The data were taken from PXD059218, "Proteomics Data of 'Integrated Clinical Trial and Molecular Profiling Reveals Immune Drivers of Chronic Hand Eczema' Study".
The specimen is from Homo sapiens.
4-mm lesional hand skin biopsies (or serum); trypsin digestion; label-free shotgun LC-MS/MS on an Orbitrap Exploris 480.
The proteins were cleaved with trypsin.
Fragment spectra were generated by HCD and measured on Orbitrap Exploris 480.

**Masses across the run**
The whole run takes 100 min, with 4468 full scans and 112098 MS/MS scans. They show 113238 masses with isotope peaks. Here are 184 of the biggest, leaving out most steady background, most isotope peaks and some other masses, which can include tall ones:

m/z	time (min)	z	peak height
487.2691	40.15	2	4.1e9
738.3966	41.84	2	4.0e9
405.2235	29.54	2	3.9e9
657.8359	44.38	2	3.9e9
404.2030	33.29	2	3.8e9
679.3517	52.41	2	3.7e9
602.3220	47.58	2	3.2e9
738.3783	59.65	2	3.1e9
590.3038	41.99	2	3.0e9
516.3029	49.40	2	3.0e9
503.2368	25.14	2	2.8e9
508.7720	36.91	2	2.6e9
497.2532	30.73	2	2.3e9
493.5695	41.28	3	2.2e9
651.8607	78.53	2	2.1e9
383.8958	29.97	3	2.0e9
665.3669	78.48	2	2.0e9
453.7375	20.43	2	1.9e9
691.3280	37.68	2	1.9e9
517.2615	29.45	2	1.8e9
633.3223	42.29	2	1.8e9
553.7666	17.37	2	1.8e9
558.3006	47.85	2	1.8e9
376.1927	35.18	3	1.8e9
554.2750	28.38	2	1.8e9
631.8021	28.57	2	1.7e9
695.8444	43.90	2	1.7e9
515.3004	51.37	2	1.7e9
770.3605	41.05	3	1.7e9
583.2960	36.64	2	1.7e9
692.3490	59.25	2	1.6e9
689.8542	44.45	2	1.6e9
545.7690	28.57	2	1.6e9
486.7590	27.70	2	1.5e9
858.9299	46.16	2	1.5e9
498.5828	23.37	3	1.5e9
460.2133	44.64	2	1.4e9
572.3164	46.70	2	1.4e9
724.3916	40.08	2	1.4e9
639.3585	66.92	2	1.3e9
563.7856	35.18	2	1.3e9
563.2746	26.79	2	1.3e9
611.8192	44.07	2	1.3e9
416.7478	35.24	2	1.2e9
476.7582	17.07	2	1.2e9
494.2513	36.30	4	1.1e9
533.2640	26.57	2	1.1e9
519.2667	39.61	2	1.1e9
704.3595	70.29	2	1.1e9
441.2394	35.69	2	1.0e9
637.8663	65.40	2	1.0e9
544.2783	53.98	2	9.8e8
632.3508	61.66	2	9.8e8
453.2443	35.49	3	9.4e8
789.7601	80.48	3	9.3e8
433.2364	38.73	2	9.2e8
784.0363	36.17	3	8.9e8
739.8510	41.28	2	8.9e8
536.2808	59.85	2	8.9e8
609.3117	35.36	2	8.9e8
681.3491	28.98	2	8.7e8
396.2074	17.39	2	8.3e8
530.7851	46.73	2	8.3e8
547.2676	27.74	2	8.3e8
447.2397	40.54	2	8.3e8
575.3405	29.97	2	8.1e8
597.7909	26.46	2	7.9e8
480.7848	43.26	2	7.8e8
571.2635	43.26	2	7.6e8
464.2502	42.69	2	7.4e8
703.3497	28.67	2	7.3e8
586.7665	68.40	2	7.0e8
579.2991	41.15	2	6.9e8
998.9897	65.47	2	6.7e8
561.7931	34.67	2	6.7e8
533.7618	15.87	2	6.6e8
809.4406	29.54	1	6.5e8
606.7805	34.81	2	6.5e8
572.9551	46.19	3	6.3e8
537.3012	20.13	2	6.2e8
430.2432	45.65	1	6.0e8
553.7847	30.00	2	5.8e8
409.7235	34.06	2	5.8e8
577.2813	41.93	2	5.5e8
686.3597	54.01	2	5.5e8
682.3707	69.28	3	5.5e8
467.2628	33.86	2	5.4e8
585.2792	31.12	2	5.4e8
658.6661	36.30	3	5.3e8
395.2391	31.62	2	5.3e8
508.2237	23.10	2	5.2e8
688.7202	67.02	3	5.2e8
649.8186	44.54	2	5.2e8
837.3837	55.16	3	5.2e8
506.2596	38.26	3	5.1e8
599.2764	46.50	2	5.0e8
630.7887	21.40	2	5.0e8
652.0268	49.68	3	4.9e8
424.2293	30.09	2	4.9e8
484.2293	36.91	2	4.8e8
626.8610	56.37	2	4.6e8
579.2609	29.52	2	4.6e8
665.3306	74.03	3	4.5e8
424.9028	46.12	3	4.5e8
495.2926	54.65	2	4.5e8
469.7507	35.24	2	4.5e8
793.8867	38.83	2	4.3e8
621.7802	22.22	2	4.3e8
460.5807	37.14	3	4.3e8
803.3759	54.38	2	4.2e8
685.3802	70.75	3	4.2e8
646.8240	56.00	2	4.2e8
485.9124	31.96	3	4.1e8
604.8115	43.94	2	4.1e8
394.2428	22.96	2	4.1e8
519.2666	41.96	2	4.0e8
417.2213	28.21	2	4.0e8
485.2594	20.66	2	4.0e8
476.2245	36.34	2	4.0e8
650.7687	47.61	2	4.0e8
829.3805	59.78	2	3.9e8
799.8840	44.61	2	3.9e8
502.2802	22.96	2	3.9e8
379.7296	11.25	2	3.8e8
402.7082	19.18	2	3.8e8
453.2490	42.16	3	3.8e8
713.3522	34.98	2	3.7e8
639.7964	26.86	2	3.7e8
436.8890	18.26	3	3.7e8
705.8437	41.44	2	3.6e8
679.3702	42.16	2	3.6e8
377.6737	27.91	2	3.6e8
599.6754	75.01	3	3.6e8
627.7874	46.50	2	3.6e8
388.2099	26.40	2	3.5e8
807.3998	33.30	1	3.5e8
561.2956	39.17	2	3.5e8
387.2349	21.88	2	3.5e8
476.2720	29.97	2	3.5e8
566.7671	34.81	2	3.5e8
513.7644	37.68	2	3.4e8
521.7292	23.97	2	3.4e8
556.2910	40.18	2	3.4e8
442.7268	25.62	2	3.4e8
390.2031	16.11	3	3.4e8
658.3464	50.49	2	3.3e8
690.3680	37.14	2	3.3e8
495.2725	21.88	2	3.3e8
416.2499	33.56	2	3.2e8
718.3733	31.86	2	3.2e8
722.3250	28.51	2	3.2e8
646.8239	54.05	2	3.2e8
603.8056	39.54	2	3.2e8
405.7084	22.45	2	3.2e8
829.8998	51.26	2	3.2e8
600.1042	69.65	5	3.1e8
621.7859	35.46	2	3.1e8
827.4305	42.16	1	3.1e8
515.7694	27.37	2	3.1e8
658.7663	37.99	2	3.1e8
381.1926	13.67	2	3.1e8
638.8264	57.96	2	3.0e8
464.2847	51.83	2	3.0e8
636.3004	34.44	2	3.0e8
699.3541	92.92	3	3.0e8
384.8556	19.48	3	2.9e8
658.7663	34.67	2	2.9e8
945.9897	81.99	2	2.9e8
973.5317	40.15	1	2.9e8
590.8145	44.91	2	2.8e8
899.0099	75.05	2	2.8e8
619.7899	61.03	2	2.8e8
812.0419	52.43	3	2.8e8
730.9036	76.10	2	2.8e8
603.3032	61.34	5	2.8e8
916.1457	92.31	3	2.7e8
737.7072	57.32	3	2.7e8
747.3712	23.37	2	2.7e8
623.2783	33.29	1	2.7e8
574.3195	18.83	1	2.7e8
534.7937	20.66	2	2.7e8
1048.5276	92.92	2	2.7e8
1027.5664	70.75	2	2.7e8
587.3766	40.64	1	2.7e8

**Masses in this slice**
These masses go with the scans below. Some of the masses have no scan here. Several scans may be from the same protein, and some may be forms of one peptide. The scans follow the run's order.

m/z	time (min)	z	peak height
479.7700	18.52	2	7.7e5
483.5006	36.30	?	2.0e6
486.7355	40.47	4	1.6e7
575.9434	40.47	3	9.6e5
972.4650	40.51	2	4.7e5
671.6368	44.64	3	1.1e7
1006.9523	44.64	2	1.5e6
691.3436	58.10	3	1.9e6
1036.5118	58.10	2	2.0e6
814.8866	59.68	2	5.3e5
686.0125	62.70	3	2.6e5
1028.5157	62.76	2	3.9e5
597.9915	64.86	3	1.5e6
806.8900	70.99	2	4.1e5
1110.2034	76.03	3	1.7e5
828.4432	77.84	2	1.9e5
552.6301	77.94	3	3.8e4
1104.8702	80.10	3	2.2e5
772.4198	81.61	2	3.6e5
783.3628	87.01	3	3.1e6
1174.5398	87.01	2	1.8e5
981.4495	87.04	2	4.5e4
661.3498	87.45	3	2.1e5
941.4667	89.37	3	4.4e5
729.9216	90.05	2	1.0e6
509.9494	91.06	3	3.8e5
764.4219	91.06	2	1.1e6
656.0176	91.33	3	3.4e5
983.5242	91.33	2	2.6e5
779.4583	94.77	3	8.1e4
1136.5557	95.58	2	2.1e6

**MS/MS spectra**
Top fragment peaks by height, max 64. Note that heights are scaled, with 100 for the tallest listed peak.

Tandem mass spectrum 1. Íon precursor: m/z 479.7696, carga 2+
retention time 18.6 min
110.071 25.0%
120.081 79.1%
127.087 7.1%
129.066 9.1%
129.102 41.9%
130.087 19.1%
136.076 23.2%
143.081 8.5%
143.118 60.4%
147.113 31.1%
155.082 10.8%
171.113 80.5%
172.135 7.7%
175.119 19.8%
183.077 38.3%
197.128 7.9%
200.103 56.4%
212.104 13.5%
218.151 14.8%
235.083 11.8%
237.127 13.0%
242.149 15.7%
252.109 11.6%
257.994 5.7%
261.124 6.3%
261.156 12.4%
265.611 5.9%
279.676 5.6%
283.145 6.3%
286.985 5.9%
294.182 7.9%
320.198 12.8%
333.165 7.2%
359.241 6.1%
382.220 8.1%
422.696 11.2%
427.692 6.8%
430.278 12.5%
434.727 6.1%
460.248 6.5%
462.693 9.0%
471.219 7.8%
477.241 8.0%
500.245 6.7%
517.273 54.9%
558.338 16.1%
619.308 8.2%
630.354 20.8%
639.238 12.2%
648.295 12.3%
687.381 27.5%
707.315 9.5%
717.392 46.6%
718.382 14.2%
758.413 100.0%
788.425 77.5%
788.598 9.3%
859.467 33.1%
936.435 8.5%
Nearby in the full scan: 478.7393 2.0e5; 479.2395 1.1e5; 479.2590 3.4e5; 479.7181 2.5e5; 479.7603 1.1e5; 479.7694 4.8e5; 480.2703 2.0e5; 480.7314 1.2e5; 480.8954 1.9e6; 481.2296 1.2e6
Best candidate: VAASIGNAQK, confident
Protein: PDZ and LIM domain protein 1 (PDLIM1, O00151)
Assignments:
| m/z | ion |
|---|---|
| 129.102 | y1-H2O |
| 130.087 | y1-NH3 |
| 143.118 | a2 |
| 147.113 | y1 |
| 171.113 | b2 |
| 242.149 | b3 |
| 460.248 | y4 |
| 500.245 | y5-NH3 |
| 517.273 | y5 |
| 630.354 | y6 |
| 717.392 | y7 |
| 788.425 | y8 |
| 859.467 | y9 |
Probably co-isolated: AQAEQAALR [z=2] - y1 175.119, b2 200.103, y3 359.241, y4 430.278, y5 558.338, y6 687.381, y7 758.413

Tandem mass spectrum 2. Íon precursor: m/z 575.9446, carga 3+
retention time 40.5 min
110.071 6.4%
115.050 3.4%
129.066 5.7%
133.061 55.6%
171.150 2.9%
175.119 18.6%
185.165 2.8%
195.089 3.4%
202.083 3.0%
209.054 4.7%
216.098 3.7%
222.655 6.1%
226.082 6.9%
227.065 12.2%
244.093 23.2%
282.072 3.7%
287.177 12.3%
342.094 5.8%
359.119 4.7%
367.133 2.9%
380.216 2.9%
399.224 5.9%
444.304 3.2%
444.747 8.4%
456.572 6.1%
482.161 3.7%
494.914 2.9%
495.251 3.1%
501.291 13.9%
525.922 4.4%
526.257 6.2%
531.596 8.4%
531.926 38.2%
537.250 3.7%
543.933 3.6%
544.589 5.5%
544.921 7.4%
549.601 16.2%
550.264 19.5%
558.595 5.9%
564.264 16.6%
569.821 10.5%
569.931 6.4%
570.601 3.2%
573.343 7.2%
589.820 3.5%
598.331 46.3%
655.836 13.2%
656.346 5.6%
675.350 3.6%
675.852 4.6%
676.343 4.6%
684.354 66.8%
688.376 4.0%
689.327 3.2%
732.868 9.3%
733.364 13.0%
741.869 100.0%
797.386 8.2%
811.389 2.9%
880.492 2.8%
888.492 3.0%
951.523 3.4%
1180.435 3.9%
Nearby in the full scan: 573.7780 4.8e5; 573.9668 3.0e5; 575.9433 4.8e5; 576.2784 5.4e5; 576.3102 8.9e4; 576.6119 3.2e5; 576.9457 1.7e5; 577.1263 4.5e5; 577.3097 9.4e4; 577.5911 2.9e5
Best candidate: DQDGDGHITVDELRR, confident
Protein: Calmodulin-like protein 5 (CALML5, Q9NZT1)
Assignments:
| m/z | ion |
|---|---|
| 110.071 | imm H |
| 175.119 | y1 |
| 195.089 | GH internal |
| 216.098 | a2 |
| 222.655 | y3++ |
| 226.082 | b2-H2O |
| 227.065 | b2-NH3 |
| 244.093 | b2 |
| 287.177 | y4++ |
| 342.094 | b3-NH3 |
| 359.119 | b3 |
| 367.133 | GDGH internal |
| 444.304 | y3 |
| 444.747 | y7++ |
| 456.572 | y12+++ |
| 494.914 | y13+++ |
| 495.251 | y13+++ 13C |
| 501.291 | y8++ |
| 569.821 | y9++ |
| 573.343 | y4 |
| 589.820 | y10-NH3++ |
| 598.331 | y10++ |
| 675.350 | y12-H2O++ |
| 675.852 | y12-H2O++ 13C |
| 684.354 | y12++ |
| 688.376 | y5 |
| 732.868 | y13-H2O++ |
| 733.364 | y13-H2O++ 13C |
| 741.869 | y13++ |
| 797.386 | y14-NH3++ |
| 888.492 | y7 |

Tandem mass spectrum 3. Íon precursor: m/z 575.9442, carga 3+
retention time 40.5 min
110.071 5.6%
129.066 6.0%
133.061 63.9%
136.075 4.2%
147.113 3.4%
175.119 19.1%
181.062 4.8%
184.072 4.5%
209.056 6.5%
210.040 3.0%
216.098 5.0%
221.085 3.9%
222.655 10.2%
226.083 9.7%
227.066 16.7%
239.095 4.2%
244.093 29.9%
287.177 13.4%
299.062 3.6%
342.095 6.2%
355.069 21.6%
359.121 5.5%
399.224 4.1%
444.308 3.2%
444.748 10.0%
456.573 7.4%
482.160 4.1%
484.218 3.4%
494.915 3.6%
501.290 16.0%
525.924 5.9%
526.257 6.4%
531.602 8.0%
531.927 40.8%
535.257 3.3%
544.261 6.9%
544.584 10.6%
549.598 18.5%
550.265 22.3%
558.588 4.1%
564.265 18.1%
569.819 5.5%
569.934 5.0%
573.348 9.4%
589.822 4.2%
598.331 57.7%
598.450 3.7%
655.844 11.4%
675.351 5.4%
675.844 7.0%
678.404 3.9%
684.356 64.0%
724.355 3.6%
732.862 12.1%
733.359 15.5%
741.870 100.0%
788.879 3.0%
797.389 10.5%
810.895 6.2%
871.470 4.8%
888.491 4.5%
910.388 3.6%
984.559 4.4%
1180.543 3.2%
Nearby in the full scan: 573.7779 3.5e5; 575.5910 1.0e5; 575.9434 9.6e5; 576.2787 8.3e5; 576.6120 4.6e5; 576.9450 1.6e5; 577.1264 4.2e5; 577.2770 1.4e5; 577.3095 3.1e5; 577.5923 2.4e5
The same precursor as scan 2 and at about the same time. Shared peaks include that scan's y7++, y8++, y9++, y10++, y12++, y12+++, y13++ and y13+++.
Best candidate: DQDGDGHITVDELRR, confident
Protein: Calmodulin-like protein 5 (CALML5, Q9NZT1)
Assignments:
| m/z | ion |
|---|---|
| 110.071 | imm H |
| 175.119 | y1 |
| 216.098 | a2 |
| 222.655 | y3++ |
| 226.083 | b2-H2O |
| 227.066 | b2-NH3 |
| 244.093 | b2 |
| 287.177 | y4++ |
| 342.095 | b3-NH3 |
| 359.121 | b3 |
| 444.308 | y3 |
| 444.748 | y7++ |
| 456.573 | y12+++ |
| 494.915 | y13+++ |
| 501.290 | y8++ |
| 569.819 | y9++ |
| 569.934 | precursor-H2O+++ |
| 573.348 | y4 |
| 589.822 | y10-NH3++ |
| 598.331 | y10++ |
| 655.844 | y11++ |
| 675.351 | y12-H2O++ |
| 675.844 | y12-NH3++ |
| 684.356 | y12++ |
| 732.862 | y13-H2O++ |
| 733.359 | y13-NH3++ |
| 741.870 | y13++ |
| 797.389 | y14-NH3++ |
| 871.470 | y7-NH3 |
| 888.491 | y7 |

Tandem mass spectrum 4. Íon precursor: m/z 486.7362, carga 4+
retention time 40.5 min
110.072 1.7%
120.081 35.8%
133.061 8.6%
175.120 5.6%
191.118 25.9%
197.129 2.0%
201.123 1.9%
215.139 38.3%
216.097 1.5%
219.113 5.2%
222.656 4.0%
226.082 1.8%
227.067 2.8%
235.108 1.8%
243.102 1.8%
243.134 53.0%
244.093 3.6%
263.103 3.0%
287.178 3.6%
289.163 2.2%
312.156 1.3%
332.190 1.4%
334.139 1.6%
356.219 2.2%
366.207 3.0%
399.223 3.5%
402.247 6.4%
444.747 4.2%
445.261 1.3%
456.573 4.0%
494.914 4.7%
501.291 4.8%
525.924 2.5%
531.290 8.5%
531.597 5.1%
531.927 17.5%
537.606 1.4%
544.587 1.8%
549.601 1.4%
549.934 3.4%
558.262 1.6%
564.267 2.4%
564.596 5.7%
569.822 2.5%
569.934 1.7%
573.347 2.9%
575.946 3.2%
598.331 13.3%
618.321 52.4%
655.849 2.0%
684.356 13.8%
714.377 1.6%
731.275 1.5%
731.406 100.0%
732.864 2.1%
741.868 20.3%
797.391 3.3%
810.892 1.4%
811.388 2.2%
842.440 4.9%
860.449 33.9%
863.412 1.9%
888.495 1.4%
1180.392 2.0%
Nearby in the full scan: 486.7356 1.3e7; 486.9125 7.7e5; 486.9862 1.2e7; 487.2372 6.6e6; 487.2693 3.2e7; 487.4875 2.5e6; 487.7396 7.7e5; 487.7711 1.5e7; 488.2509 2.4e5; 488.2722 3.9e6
Relative to scan 2, this peptide measures about 218.10 Da heavier. The two peak together, so the shorter may have broken off the longer in the ion source. Recurring here: that scan's y7++, y8++, y9++, y10++, y12++, y12+++, y13++ and y13+++.
Best candidate: AFDQDGDGHITVDELRR, confident
Protein: Calmodulin-like protein 5 (CALML5, Q9NZT1)
Assignments:
| m/z | ion |
|---|---|
| 110.072 | imm H |
| 120.081 | imm F |
| 175.120 | y1 |
| 191.118 | a2 |
| 219.113 | b2 |
| 222.656 | y3++ |
| 287.178 | y4++ |
| 334.139 | b3 |
| 399.223 | y10+++ |
| 444.747 | y7++ |
| 456.573 | y12+++ |
| 494.914 | y13+++ |
| 501.291 | y8++ |
| 537.606 | y14+++ |
| 569.822 | y9++ |
| 573.347 | y4 |
| 575.946 | y15+++ |
| 598.331 | y10++ |
| 655.849 | y11++ |
| 684.356 | y12++ |
| 731.275 | b7-H2O |
| 732.864 | y13-H2O++ |
| 741.868 | y13++ |
| 797.391 | y14-NH3++ |
| 863.412 | y15++ |
| 888.495 | y7 |
Probably co-isolated: IEISELNR [z=2] - b2 243.134, y2 289.163, b3 356.219, y3 402.247, y4 531.290, y5 618.321, y6 731.406, y7 860.449

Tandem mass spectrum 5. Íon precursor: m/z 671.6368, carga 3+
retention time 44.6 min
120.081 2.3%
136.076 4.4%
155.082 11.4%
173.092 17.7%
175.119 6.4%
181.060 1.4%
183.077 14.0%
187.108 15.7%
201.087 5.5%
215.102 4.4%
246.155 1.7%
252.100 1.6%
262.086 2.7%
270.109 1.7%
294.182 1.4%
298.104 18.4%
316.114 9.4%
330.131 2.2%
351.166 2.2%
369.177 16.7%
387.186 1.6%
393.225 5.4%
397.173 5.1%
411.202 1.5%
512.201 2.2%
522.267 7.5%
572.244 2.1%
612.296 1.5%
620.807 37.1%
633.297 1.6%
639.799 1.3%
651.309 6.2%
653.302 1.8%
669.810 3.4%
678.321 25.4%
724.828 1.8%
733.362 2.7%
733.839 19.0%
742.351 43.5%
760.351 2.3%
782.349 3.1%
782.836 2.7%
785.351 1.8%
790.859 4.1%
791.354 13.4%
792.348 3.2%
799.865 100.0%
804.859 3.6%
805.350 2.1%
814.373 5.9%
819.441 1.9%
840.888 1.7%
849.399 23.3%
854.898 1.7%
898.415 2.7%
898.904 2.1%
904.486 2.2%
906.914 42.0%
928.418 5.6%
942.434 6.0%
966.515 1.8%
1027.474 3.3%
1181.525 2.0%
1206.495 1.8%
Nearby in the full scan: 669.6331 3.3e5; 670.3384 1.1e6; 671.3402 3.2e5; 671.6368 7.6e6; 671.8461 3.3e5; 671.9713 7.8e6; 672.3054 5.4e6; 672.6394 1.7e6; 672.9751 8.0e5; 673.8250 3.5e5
Best candidate: EADVDQDGRVNYEEFAR, confident
Protein: Calmodulin-like protein 5 (CALML5, Q9NZT1)
Assignments:
| m/z | ion |
|---|---|
| 120.081 | imm F |
| 136.076 | imm Y |
| 173.092 | a2 |
| 175.119 | y1 |
| 183.077 | b2-H2O |
| 187.108 | DV-CO internal |
| 201.087 | b2 |
| 215.102 | DV internal |
| 246.155 | y2 |
| 298.104 | b3-H2O |
| 316.114 | b3 |
| 330.131 | DVD internal |
| 393.225 | y3 |
| 397.173 | b4-H2O |
| 512.201 | b5-H2O |
| 522.267 | y4 |
| 612.296 | y10-NH3++ |
| 620.807 | y10++ |
| 633.297 | y5-H2O |
| 651.309 | y5 |
| 669.810 | y11-NH3++ |
| 678.321 | y11++ |
| 733.839 | y12-NH3++ |
| 742.351 | y12++ |
| 790.859 | y13-H2O++ |
| 791.354 | y13-NH3++ |
| 799.865 | y13++ |
| 814.373 | y6 |
| 840.888 | y14-NH3++ |
| 849.399 | y14++ |
| 906.914 | y15++ |
| 928.418 | y7 |
| 942.434 | y16++ |
| 1181.525 | b11-H2O |

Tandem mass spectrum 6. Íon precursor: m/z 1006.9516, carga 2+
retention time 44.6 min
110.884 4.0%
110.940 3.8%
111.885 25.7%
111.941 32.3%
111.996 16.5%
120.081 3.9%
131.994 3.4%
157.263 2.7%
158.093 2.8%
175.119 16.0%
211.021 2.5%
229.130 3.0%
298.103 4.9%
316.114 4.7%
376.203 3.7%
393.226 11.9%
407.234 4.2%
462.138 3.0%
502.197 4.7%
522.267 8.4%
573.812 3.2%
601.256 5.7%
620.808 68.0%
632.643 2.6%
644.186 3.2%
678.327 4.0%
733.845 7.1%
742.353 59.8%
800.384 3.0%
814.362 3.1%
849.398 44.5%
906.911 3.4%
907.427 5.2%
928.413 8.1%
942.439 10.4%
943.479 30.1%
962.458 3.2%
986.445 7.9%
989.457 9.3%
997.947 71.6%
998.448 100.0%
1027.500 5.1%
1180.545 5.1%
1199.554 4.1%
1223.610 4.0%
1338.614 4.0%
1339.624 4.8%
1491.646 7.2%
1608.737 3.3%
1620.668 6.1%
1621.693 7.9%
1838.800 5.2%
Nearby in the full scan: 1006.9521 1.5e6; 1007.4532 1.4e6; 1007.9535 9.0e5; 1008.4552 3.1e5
Same neutral mass as scan 5, in a different charge state and at about the same time. Shared peaks include that scan's y6, y7, y10++, y11++, y12++, y14++, y15++ and y16++.
Best candidate: EADVDQDGRVNYEEFAR, confident
Protein: Calmodulin-like protein 5 (CALML5, Q9NZT1)
Assignments:
| m/z | ion |
|---|---|
| 120.081 | imm F |
| 158.093 | y1-NH3 |
| 175.119 | y1 |
| 229.130 | y2-NH3 |
| 298.103 | b3-H2O |
| 316.114 | b3 |
| 376.203 | y3-NH3 |
| 393.226 | y3 |
| 522.267 | y4 |
| 620.808 | y10++ |
| 678.327 | y11++ |
| 733.845 | y12-NH3++ |
| 742.353 | y12++ |
| 814.362 | y6 |
| 849.398 | y14++ |
| 906.911 | y15++ |
| 928.413 | y7 |
| 942.439 | y16++ |
| 997.947 | precursor-H2O++ |
| 998.448 | precursor-NH3++ |
| 1027.500 | y8 |
| 1338.614 | y11-NH3 |
| 1339.624 | y11-NH3 13C |
| 1491.646 | b13 |
| 1620.668 | b14 |
| 1838.800 | b16 |

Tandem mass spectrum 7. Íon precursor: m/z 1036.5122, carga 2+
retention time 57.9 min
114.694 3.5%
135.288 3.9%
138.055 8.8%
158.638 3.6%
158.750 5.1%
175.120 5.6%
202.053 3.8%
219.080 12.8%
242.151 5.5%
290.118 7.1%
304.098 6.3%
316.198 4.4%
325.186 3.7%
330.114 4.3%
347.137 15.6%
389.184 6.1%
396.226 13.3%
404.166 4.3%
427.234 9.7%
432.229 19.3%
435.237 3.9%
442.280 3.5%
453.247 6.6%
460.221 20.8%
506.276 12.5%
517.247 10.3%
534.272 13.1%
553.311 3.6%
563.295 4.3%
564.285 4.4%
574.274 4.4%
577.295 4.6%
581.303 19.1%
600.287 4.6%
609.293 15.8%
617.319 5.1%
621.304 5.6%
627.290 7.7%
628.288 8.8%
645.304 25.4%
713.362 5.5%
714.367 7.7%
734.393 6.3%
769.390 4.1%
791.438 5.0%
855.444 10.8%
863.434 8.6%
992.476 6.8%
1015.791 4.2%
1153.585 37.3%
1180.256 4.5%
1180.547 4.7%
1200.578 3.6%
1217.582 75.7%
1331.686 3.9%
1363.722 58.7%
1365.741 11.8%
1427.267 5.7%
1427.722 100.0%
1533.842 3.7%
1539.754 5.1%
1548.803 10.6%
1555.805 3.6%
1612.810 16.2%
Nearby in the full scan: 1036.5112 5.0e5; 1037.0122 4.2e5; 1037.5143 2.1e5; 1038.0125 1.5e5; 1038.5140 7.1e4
Best candidate: AM[Oxidation]AGLGQPLPQEELDAM[Oxidation]IR, confident
Protein: Calmodulin-like protein 5 (CALML5, Q9NZT1)
Assignments:
| m/z | ion |
|---|---|
| 175.120 | y1 |
| 219.080 | b2 |
| 242.151 | AGL internal |
| 290.118 | b3 |
| 347.137 | b4 |
| 389.184 | M[Oxidation]AGL internal |
| 396.226 | b5-CH4SO |
| 432.229 | a5 |
| 435.237 | y3 |
| 442.280 | y4-CH4SO |
| 453.247 | b6-CH4SO |
| 460.221 | b5 |
| 506.276 | y4 |
| 517.247 | b6 |
| 577.295 | y10-CH4SO++ |
| 581.303 | b7-CH4SO |
| 600.287 | y10-H2O++ |
| 609.293 | y10++ |
| 621.304 | y5 |
| 627.290 | b7-H2O |
| 628.288 | b7-NH3 |
| 645.304 | b7 |
| 714.367 | y12++ |
| 734.393 | y6 |
| 769.390 | y13-H2O++ |
| 791.438 | b9-CH4SO |
| 855.444 | b9 |
| 863.434 | y7 |
| 992.476 | y8 |
| 1153.585 | y10-CH4SO |
| 1200.578 | y10-NH3 |
| 1217.582 | y10 |
| 1363.722 | y12-CH4SO |
| 1427.722 | y12 |
| 1548.803 | y14-CH4SO |
| 1555.805 | y13 |
| 1612.810 | y14 |

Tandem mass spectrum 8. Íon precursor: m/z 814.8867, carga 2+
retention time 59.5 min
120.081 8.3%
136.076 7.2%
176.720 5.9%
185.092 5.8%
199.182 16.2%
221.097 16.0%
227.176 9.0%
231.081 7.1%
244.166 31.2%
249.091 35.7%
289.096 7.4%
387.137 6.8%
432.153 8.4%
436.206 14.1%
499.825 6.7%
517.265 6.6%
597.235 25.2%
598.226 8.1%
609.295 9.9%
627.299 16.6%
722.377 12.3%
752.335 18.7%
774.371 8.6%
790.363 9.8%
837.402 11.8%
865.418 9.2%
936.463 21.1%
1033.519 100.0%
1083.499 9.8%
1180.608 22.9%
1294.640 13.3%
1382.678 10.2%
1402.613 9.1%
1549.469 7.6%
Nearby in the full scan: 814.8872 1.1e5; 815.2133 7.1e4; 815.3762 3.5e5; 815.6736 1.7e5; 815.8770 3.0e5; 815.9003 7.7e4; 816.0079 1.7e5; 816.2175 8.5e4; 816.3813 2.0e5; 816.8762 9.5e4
Best candidate: ILDGM[Oxidation]FAIC[Carbamidomethyl]GVSDSK, probable
Protein: Histidine--tRNA ligase, cytoplasmic (HARS1, P12081)
Assignments:
| m/z | ion |
|---|---|
| 120.081 | imm F |
| 199.182 | a2 |
| 227.176 | b2 |
| 436.206 | y4 |
| 517.265 | y5-H2O |
| 752.335 | y7 |
| 865.418 | y8 |
| 936.463 | y9 |
| 1083.499 | y10 |
| 1402.613 | y13 |

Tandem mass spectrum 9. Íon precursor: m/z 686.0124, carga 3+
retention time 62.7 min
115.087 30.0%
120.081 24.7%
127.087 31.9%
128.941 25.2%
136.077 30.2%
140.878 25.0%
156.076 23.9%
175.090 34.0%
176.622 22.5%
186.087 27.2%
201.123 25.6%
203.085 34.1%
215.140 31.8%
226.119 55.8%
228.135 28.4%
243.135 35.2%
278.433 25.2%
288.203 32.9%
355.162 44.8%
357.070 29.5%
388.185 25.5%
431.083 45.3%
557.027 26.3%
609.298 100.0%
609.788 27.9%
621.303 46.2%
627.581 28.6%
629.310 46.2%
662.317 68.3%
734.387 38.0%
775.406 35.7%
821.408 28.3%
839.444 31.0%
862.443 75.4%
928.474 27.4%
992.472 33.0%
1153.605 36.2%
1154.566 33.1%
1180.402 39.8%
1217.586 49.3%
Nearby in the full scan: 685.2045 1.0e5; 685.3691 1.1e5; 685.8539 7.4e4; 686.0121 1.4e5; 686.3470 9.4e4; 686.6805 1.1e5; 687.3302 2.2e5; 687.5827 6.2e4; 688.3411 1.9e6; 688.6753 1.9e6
Relative to scan 7, this peptide measures about 15.99 Da lighter. The peaks in common include that scan's y5, y6, y8, y10 and y10++. Shifted by that mass: scan 7's b2 to 203.085, b7 to 629.310, b9 to 839.444.
Best candidate: AMAGLGQPLPQEELDAM[Oxidation]IR, probable
Protein: Calmodulin-like protein 5 (CALML5, Q9NZT1)
Assignments:
| m/z | ion |
|---|---|
| 175.090 | a2 |
| 203.085 | b2 |
| 228.135 | GLG internal |
| 288.203 | y2 |
| 355.162 | PQE internal |
| 609.298 | y10++ |
| 621.303 | y5 |
| 629.310 | b7 |
| 734.387 | y6 |
| 839.444 | b9 |
| 928.474 | y8-CH4SO |
| 992.472 | y8 |
| 1217.586 | y10 |

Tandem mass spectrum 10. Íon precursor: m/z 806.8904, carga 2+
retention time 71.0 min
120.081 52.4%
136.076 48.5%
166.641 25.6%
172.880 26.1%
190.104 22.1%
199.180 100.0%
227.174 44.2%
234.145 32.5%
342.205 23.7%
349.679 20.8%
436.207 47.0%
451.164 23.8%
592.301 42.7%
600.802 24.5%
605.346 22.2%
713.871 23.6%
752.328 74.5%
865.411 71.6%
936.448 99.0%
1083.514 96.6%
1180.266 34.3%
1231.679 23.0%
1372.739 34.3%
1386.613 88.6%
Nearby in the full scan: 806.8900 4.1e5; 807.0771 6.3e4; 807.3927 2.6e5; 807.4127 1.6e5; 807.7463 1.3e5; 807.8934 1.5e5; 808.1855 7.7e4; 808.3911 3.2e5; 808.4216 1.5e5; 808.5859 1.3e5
Compared with scan 8, this peptide measures about 15.99 Da lighter. Shared peaks include scan 8's b2, y4, y7, y8, y9 and y10. Moved by the same mass: scan 8's y13 to 1386.613.
Best candidate: ILDGMFAIC[Carbamidomethyl]GVSDSK, confident
Protein: Histidine--tRNA ligase, cytoplasmic (HARS1, P12081)
Assignments:
| m/z | ion |
|---|---|
| 120.081 | imm F |
| 199.180 | a2 |
| 227.174 | b2 |
| 234.145 | y2 |
| 342.205 | b3 |
| 436.207 | y4 |
| 451.164 | DGMF internal |
| 592.301 | y6 |
| 752.328 | y7 |
| 865.411 | y8 |
| 936.448 | y9 |
| 1083.514 | y10 |
| 1386.613 | y13 |

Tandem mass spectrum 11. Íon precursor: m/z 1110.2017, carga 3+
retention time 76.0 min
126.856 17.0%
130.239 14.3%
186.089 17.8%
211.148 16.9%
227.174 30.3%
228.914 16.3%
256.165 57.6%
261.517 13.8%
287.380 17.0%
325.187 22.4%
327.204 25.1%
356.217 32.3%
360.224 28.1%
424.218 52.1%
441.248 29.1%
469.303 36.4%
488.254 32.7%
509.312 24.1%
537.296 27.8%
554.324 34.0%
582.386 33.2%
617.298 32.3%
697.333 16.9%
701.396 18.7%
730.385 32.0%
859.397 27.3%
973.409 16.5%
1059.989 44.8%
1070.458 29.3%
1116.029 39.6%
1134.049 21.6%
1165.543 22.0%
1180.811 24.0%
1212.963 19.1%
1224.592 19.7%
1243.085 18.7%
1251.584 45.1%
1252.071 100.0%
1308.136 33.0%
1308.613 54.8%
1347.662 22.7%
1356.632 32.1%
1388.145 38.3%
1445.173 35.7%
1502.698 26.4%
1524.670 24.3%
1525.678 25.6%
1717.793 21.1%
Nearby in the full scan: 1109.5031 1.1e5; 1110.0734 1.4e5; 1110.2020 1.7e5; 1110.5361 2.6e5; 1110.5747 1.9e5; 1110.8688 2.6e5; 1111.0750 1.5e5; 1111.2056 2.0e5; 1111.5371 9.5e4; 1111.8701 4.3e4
Best candidate: AALANLC[Carbamidomethyl]IGDVITAIDGENTSNM[Oxidation]THLEAQNR, probable
Protein: PDZ and LIM domain protein 1 (PDLIM1, O00151)
Assignments:
| m/z | ion |
|---|---|
| 186.089 | AN internal |
| 256.165 | b3 |
| 327.204 | b4 |
| 424.218 | b5-NH3 |
| 441.248 | b5 |
| 488.254 | y4 |
| 537.296 | b6-NH3 |
| 554.324 | b6 |
| 617.298 | y5 |
| 697.333 | b7-NH3 |
| 730.385 | y6 |
| 859.397 | y15++ |
| 1116.029 | y20++ |
| 1165.543 | y21++ |
| 1243.085 | y23-NH3++ |
| 1251.584 | y23++ |
| 1308.136 | y24++ |
| 1347.662 | b26-H2O++ |
| 1356.632 | b26++ |
| 1388.145 | y25++ |

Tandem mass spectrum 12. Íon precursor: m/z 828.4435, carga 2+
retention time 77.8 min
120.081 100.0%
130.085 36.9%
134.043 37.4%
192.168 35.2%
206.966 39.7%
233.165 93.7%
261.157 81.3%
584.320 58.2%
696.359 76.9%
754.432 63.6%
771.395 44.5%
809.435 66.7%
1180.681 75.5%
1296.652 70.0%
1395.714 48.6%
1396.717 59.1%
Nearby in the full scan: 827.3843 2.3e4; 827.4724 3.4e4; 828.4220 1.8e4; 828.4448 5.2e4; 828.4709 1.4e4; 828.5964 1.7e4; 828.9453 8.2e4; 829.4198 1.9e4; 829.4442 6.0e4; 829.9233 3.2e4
Best candidate: LFVDGQEIAVVYFR, probable
Protein: Glutathione synthetase (GSS, P48637)
Assignments:
| m/z | ion |
|---|---|
| 120.081 | imm F |
| 233.165 | a2 |
| 261.157 | b2 |
| 584.320 | y4 |
| 754.432 | y6 |
| 1296.652 | y11 |
| 1395.714 | y12 |
| 1396.717 | y12 13C |

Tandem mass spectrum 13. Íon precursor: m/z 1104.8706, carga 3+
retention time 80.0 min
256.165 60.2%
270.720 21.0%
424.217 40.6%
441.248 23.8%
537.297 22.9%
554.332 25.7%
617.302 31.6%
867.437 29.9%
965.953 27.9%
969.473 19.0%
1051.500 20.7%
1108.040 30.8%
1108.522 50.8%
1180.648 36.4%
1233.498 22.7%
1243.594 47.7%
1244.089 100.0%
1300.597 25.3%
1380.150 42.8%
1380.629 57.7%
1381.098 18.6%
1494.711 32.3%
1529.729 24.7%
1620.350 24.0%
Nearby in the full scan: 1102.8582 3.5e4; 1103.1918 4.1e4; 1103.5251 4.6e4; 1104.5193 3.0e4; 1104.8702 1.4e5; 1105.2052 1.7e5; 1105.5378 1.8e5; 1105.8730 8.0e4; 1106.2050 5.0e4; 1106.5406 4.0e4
Compared with scan 11, the neutral mass is about 15.99 Da lighter. Recurring here: scan 11's b3, b5, b6 and y5. Shifted by that mass, divided by the ion's charge: scan 11's y20++ to 1108.040, y23++ to 1243.594, y25++ to 1380.150.
Best candidate: AALANLC[Carbamidomethyl]IGDVITAIDGENTSNMTHLEAQNR, probable
Protein: PDZ and LIM domain protein 1 (PDLIM1, O00151)
Assignments:
| m/z | ion |
|---|---|
| 256.165 | b3 |
| 424.217 | b5-NH3 |
| 441.248 | b5 |
| 537.297 | b6-NH3 |
| 554.332 | b6 |
| 617.302 | y5 |
| 867.437 | y7 |
| 1051.500 | y19++ |
| 1108.040 | y20++ |
| 1243.594 | y23++ |
| 1244.089 | y23++ 13C |
| 1300.597 | y11 |
| 1380.150 | y25++ |

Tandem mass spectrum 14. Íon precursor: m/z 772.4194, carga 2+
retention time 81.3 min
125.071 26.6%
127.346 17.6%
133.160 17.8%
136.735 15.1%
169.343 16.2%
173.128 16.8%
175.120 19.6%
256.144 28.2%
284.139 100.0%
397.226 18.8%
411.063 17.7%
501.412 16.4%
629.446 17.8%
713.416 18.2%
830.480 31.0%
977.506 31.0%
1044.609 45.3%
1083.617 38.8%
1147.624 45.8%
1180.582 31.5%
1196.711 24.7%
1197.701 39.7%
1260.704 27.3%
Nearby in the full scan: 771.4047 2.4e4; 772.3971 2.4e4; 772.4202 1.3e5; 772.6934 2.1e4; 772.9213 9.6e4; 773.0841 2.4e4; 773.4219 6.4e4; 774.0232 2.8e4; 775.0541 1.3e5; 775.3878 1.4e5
Best candidate: PWIGLAEALGTLM[Oxidation]R, likely
Protein: D-3-phosphoglycerate dehydrogenase (PHGDH, O43175), if the peptide is right
Assignments:
| m/z | ion |
|---|---|
| 175.120 | y1 |
| 256.144 | a2 |
| 284.139 | b2 |
| 397.226 | b3 |
| 977.506 | y9 |
| 1083.617 | y11-CH4SO |
| 1147.624 | y11 |
| 1196.711 | y12-CH4SO |
| 1260.704 | y12 |

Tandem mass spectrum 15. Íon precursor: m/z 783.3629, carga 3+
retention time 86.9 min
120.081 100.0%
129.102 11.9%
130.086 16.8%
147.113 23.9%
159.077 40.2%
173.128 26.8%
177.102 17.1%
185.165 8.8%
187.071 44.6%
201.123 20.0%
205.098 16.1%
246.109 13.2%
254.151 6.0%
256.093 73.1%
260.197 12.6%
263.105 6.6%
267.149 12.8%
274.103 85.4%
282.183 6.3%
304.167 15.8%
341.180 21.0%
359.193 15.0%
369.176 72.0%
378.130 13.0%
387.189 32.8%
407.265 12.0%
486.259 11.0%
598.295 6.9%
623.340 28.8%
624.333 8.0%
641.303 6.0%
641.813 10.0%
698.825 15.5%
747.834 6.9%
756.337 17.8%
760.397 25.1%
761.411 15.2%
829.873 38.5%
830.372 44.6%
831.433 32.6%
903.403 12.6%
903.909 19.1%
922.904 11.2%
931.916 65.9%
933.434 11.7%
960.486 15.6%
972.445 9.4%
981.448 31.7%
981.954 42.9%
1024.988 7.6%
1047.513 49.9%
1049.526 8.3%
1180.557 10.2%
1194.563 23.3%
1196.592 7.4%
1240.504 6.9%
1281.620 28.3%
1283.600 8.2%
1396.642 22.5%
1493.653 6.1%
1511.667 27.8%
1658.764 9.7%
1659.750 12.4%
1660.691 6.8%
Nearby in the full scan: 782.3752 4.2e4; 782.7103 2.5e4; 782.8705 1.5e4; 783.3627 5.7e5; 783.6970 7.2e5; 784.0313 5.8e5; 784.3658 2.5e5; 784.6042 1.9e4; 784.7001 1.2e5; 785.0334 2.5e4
Best candidate: DASIVGFFDDSFSEAHSEFLK, confident
Protein: Protein disulfide-isomerase A3 (PDIA3, P30101)
Assignments:
| m/z | ion |
|---|---|
| 120.081 | imm F |
| 129.102 | y1-H2O |
| 130.086 | y1-NH3 |
| 147.113 | y1 |
| 159.077 | a2 |
| 173.128 | SI-CO internal |
| 177.102 | GF-CO internal |
| 187.071 | b2 |
| 201.123 | SI internal |
| 205.098 | GF internal |
| 246.109 | a3 |
| 256.093 | b3-H2O |
| 260.197 | y2 |
| 263.105 | FD internal |
| 274.103 | b3 |
| 304.167 | VGF internal |
| 359.193 | a4 |
| 369.176 | b4-H2O |
| 378.130 | FDD internal |
| 387.189 | b4 |
| 407.265 | y3 |
| 486.259 | b5 |
| 623.340 | y5 |
| 641.303 | y11++ |
| 698.825 | y12++ |
| 756.337 | y13++ |
| 760.397 | y6 |
| 829.873 | y14++ |
| 830.372 | y14++ 13C |
| 831.433 | y7 |
| 903.403 | y15++ |
| 903.909 | y15++ 13C |
| 922.904 | y16-H2O++ |
| 931.916 | y16++ |
| 960.486 | y8 |
| 972.445 | y17-H2O++ |
| 981.448 | y17++ |
| 981.954 | y17++ 13C |
| 1047.513 | y9 |
| 1281.620 | y11 |
| 1396.642 | y12 |
| 1493.653 | y13-H2O |
| 1511.667 | y13 |

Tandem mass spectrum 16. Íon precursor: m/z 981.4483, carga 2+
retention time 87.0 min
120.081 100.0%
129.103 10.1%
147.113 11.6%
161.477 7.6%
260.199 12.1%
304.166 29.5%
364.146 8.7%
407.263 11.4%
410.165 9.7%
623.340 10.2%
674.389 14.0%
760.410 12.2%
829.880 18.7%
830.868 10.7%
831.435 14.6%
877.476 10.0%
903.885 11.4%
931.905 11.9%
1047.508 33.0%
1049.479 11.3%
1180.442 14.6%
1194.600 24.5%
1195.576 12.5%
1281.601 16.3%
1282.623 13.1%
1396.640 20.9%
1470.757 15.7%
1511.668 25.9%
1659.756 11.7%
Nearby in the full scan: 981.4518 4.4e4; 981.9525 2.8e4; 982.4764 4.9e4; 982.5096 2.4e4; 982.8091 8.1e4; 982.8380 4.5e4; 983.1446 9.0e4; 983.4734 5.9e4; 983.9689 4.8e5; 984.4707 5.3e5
Relative to scan 15, the neutral mass is about 386.18 Da lighter. The peaks in common include that scan's y6, y7, y9, y11, y12, y13, y14++ and y16++.
Best candidate: VGFFDDSFSEAHSEFLK, confident
Protein: Protein disulfide-isomerase A3 (PDIA3, P30101)
Assignments:
| m/z | ion |
|---|---|
| 120.081 | imm F |
| 129.103 | a2 |
| 147.113 | y1 |
| 260.199 | y2 |
| 304.166 | b3 |
| 407.263 | y3 |
| 623.340 | y5 |
| 760.410 | y6 |
| 829.880 | y14++ |
| 831.435 | y7 |
| 931.905 | y16++ |
| 1047.508 | y9 |
| 1194.600 | y10 |
| 1281.601 | y11 |
| 1396.640 | y12 |
| 1511.668 | y13 |

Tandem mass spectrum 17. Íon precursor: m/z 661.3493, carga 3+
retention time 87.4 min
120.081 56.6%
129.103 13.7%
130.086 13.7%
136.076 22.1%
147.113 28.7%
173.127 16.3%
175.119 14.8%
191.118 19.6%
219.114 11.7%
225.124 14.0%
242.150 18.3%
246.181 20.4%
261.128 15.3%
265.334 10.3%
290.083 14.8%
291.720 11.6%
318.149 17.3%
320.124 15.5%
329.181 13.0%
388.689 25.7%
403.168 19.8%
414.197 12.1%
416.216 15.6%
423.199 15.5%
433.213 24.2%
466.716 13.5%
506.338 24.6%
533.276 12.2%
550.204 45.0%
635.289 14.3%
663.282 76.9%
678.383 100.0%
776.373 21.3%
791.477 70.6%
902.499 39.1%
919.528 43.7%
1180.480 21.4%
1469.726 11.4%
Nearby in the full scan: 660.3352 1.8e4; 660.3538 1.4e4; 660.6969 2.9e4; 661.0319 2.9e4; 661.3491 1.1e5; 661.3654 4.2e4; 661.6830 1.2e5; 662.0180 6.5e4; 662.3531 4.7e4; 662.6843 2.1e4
Best candidate: IM[Oxidation]C[Carbamidomethyl]EILSSLQIGDFLVK, confident
Protein: Histidine--tRNA ligase, cytoplasmic (HARS1, P12081)
Assignments:
| m/z | ion |
|---|---|
| 120.081 | imm F |
| 129.103 | y1-H2O |
| 130.086 | y1-NH3 |
| 147.113 | y1 |
| 242.150 | LQ internal |
| 246.181 | y2 |
| 261.128 | b2 |
| 290.083 | C[Carbamidomethyl]E internal |
| 320.124 | GDF internal |
| 329.181 | SLQ internal |
| 403.168 | C[Carbamidomethyl]EI internal |
| 414.197 | QIGD internal |
| 416.216 | SSLQ internal |
| 433.213 | IGDF internal |
| 506.338 | y4 |
| 550.204 | b4 |
| 635.289 | a5 |
| 663.282 | b5 |
| 678.383 | y6 |
| 776.373 | b6 |
| 791.477 | y7 |
| 902.499 | y8-NH3 |
| 919.528 | y8 |

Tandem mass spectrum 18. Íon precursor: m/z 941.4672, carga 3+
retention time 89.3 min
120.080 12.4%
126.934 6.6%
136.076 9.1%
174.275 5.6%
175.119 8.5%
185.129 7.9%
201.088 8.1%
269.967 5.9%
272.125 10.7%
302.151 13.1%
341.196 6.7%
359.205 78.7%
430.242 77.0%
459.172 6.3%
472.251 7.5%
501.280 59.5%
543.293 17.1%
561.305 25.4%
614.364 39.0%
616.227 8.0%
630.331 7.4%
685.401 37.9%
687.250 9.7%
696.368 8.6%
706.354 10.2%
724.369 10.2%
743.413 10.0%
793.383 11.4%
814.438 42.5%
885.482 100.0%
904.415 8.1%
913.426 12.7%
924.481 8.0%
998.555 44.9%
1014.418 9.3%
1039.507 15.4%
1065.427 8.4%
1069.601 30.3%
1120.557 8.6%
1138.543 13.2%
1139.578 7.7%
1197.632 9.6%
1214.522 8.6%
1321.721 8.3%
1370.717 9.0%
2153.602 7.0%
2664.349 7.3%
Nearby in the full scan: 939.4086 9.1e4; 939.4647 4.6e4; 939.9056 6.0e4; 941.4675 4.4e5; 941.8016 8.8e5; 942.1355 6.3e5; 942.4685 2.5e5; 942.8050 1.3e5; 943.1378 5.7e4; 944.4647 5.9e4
Best candidate: ATFAGLYSLDVGEEGDQAIAEALAAPSR, confident
Protein: Glutathione synthetase (GSS, P48637)
Assignments:
| m/z | ion |
|---|---|
| 120.080 | imm F |
| 136.076 | imm Y |
| 175.119 | y1 |
| 185.129 | AI internal |
| 201.088 | AE internal |
| 272.125 | DVG internal |
| 302.151 | b3-H2O |
| 341.196 | y3-H2O |
| 359.205 | y3 |
| 430.242 | y4 |
| 501.280 | y5 |
| 543.293 | b6-H2O |
| 561.305 | b6 |
| 614.364 | y6 |
| 685.401 | y7 |
| 706.354 | b7-H2O |
| 724.369 | b7 |
| 793.383 | b8-H2O |
| 814.438 | y8 |
| 885.482 | y9 |
| 924.481 | b9 |
| 1039.507 | b10 |
| 1069.601 | y11 |

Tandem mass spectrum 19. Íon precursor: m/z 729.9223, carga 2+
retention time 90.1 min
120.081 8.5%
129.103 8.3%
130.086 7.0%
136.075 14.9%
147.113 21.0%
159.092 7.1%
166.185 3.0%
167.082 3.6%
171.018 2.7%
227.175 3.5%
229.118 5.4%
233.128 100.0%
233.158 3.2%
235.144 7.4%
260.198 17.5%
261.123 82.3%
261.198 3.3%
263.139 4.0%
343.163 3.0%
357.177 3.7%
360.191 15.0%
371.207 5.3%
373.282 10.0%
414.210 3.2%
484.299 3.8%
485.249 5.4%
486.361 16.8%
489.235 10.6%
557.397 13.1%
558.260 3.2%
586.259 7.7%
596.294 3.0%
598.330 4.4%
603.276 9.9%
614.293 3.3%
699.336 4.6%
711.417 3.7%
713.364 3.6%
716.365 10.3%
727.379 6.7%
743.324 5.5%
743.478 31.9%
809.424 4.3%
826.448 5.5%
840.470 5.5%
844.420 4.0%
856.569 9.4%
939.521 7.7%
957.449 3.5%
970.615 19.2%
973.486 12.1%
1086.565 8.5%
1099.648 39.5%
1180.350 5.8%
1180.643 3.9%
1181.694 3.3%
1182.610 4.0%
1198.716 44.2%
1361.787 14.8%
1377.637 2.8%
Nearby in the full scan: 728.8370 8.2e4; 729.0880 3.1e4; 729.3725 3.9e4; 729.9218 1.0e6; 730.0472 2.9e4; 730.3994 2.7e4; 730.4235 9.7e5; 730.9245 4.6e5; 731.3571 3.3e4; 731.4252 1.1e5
Best candidate: PYVENIWALLLK, confident
Protein: Cullin-associated NEDD8-dissociated protein 1 (CAND1, Q86VP6)
Assignments:
| m/z | ion |
|---|---|
| 129.103 | y1-H2O |
| 130.086 | y1-NH3 |
| 136.075 | imm Y |
| 147.113 | y1 |
| 159.092 | imm W |
| 227.175 | LL internal |
| 229.118 | VE internal |
| 233.128 | a2 |
| 235.144 | YV-CO internal |
| 260.198 | y2 |
| 261.123 | b2 |
| 263.139 | YV internal |
| 343.163 | VEN internal |
| 357.177 | ENI internal |
| 360.191 | b3 |
| 371.207 | IWA internal |
| 373.282 | y3 |
| 485.249 | NIWA internal |
| 486.361 | y4 |
| 489.235 | b4 |
| 557.397 | y5 |
| 586.259 | b5-NH3 |
| 603.276 | b5 |
| 699.336 | b6-NH3 |
| 716.365 | b6 |
| 743.478 | y6 |
| 856.569 | y7 |
| 970.615 | y8 |
| 973.486 | b8 |
| 1086.565 | b9 |
| 1099.648 | y9 |
| 1181.694 | y10-NH3 |
| 1182.610 | b10-NH3 |
| 1198.716 | y10 |
| 1361.787 | y11 |

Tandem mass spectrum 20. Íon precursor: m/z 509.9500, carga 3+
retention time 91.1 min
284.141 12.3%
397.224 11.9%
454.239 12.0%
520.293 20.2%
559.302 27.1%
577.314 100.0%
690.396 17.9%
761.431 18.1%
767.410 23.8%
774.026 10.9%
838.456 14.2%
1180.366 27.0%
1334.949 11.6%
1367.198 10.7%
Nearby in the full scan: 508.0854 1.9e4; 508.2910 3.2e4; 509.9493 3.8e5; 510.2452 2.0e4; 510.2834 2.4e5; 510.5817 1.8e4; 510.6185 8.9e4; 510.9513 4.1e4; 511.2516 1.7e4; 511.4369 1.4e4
Best candidate: PWIGLAEALGTLMR, confident
Protein: D-3-phosphoglycerate dehydrogenase (PHGDH, O43175)
Assignments:
| m/z | ion |
|---|---|
| 284.141 | b2 |
| 397.224 | b3 |
| 454.239 | b4 |
| 520.293 | y4 |
| 559.302 | y5-H2O |
| 577.314 | y5 |
| 690.396 | y6 |
| 761.431 | y7 |
| 767.410 | b7 |
| 838.456 | b8 |

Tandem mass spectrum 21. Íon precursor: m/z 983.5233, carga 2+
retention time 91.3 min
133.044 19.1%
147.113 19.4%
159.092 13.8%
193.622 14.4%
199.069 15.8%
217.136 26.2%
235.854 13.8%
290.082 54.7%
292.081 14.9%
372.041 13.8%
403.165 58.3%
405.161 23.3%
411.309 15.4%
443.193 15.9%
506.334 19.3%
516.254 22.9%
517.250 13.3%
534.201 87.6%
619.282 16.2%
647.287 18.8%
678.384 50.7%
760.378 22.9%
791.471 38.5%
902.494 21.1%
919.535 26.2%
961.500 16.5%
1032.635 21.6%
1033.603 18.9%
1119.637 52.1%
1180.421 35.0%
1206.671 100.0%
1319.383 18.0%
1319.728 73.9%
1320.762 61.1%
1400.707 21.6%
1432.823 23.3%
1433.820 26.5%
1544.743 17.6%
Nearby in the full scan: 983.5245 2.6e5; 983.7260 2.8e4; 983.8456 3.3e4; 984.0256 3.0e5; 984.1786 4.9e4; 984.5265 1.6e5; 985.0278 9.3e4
Compared with scan 17, this peptide measures about 15.99 Da lighter. The peaks in common include scan 17's y1, y4, y6, y7 and y8. Shifted by that mass: scan 17's b4 to 534.201, b5 to 647.287, b6 to 760.378.
Best candidate: IMC[Carbamidomethyl]EILSSLQIGDFLVK, confident
Protein: Histidine--tRNA ligase, cytoplasmic (HARS1, P12081)
Assignments:
| m/z | ion |
|---|---|
| 133.044 | imm C(cam) |
| 147.113 | y1 |
| 217.136 | a2 |
| 290.082 | C[Carbamidomethyl]E internal |
| 292.081 | MC[Carbamidomethyl] internal |
| 403.165 | C[Carbamidomethyl]EI internal |
| 405.161 | b3 |
| 506.334 | y4 |
| 534.201 | b4 |
| 647.287 | b5 |
| 678.384 | y6 |
| 760.378 | b6 |
| 791.471 | y7 |
| 902.494 | y8-NH3 |
| 919.535 | y8 |
| 1119.637 | y10 |
| 1206.671 | y11 |
| 1432.823 | y13 |
| 1433.820 | y13 13C |

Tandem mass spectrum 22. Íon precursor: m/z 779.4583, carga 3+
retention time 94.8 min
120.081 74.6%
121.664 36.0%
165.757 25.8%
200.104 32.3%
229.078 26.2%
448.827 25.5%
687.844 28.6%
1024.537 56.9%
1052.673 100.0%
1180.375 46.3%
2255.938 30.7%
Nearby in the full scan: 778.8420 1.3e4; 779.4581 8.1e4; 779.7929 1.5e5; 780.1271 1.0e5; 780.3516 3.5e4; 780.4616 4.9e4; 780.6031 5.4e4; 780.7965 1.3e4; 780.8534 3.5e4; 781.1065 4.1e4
Best candidate: AQIQAVIDANIFPVLIEILQK, possible
Protein: Importin subunit alpha-7 (KPNA6, O60684) (or a close relative), if the peptide is right
Assignments:
| m/z | ion |
|---|---|
| 120.081 | imm F |
| 200.104 | b2 |
| 1024.537 | b10 |
| 1052.673 | y9 |

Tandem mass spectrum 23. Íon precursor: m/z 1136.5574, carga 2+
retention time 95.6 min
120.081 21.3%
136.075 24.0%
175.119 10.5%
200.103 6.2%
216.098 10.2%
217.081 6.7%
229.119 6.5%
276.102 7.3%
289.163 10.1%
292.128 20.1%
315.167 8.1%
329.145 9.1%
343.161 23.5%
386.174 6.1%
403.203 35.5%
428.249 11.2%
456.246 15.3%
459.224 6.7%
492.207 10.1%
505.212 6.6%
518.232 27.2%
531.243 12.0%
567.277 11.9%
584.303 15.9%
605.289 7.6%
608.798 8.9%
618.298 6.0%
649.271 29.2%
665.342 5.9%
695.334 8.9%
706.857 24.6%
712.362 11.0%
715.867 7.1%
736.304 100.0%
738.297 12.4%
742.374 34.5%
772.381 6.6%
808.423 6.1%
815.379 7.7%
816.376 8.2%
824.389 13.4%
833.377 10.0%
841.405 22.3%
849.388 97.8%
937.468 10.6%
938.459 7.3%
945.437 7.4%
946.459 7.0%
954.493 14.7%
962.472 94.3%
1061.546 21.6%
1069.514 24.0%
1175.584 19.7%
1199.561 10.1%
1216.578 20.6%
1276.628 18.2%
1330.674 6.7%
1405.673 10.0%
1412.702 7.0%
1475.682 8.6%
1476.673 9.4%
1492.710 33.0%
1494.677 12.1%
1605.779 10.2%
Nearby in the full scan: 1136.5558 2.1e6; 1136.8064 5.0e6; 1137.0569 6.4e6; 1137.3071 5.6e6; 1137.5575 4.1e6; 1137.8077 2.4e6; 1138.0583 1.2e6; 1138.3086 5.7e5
Best candidate: SQVQTHISDTNVILSMDNNR, confident
Protein: Keratin, type II cytoskeletal 1b (KRT77, Q7Z794) (or a close relative)
Assignments:
| m/z | ion |
|---|---|
| 175.119 | y1 |
| 216.098 | b2 |
| 217.081 | DT internal |
| 289.163 | y2 |
| 315.167 | b3 |
| 386.174 | y3-NH3 |
| 403.203 | y3 |
| 428.249 | TNVI internal |
| 518.232 | y4 |
| 649.271 | y5 |
| 712.362 | b13++ |
| 736.304 | y6 |
| 849.388 | y7 |
| 945.437 | y8-NH3 |
| 962.472 | y8 |
| 1061.546 | y9 |
| 1175.584 | y10 |
| 1276.628 | y11 |

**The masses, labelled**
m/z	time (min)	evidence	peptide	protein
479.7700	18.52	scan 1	VAASIGNAQK	PDLIM1
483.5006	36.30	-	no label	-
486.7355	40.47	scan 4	AFDQDGDGHITVDELRR	CALML5
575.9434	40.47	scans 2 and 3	DQDGDGHITVDELRR	CALML5
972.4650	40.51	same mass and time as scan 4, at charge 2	AFDQDGDGHITVDELRR	CALML5
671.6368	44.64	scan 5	EADVDQDGRVNYEEFAR	CALML5
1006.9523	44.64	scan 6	EADVDQDGRVNYEEFAR	CALML5
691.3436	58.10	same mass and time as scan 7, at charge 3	AM[Oxidation]AGLGQPLPQEELDAM[Oxidation]IR	CALML5
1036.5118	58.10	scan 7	AM[Oxidation]AGLGQPLPQEELDAM[Oxidation]IR	CALML5
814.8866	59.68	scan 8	ILDGM[Oxidation]FAIC[Carbamidomethyl]GVSDSK	HARS1
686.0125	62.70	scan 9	AMAGLGQPLPQEELDAM[Oxidation]IR	CALML5
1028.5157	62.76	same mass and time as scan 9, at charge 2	AMAGLGQPLPQEELDAM[Oxidation]IR	CALML5
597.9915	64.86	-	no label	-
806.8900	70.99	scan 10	ILDGMFAIC[Carbamidomethyl]GVSDSK	HARS1
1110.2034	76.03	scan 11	AALANLC[Carbamidomethyl]IGDVITAIDGENTSNM[Oxidation]THLEAQNR	PDLIM1
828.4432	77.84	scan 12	LFVDGQEIAVVYFR	GSS
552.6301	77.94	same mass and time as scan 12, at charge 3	LFVDGQEIAVVYFR	GSS
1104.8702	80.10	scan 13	AALANLC[Carbamidomethyl]IGDVITAIDGENTSNMTHLEAQNR	PDLIM1
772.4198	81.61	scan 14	PWIGLAEALGTLM[Oxidation]R (uncertain)	PHGDH, if the peptide is right
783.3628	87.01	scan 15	DASIVGFFDDSFSEAHSEFLK	PDIA3
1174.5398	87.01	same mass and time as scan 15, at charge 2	DASIVGFFDDSFSEAHSEFLK	PDIA3
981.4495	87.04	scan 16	VGFFDDSFSEAHSEFLK	PDIA3
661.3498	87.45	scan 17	IM[Oxidation]C[Carbamidomethyl]EILSSLQIGDFLVK	HARS1
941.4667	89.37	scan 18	ATFAGLYSLDVGEEGDQAIAEALAAPSR	GSS
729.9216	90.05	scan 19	PYVENIWALLLK	CAND1
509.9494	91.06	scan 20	PWIGLAEALGTLMR	PHGDH
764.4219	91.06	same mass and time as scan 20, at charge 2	PWIGLAEALGTLMR	PHGDH
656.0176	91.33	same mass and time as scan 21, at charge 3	IMC[Carbamidomethyl]EILSSLQIGDFLVK	HARS1
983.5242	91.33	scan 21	IMC[Carbamidomethyl]EILSSLQIGDFLVK	HARS1
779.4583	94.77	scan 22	AQIQAVIDANIFPVLIEILQK (uncertain)	KPNA6 (or a close relative), if the peptide is right
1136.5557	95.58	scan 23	SQVQTHISDTNVILSMDNNR	KRT77 (or a close relative)

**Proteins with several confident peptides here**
- Scans 1, 11 and 13: 2 peptides of PDZ and LIM domain protein 1 (PDLIM1, O00151). These scans cover residues 39-69 and 247-256 of its 329 residues.
- Scans 2, 3, 4, 5, 6, 7 and 9: 4 peptides of Calmodulin-like protein 5 (CALML5, Q9NZT1). These scans cover residues 89-141 of its 146 residues.
- Scans 8, 10, 17 and 21: 2 peptides of Histidine--tRNA ligase, cytoplasmic (HARS1, P12081). These scans cover residues 194-210 and 216-230 of its 509 residues.
- Scans 12 and 18: 2 peptides of Glutathione synthetase (GSS, P48637). These scans cover residues 254-267 and 333-360 of its 474 residues.
- Scans 15 and 16: 2 peptides of Protein disulfide-isomerase A3 (PDIA3, P30101). These scans cover residues 153-173 of its 505 residues.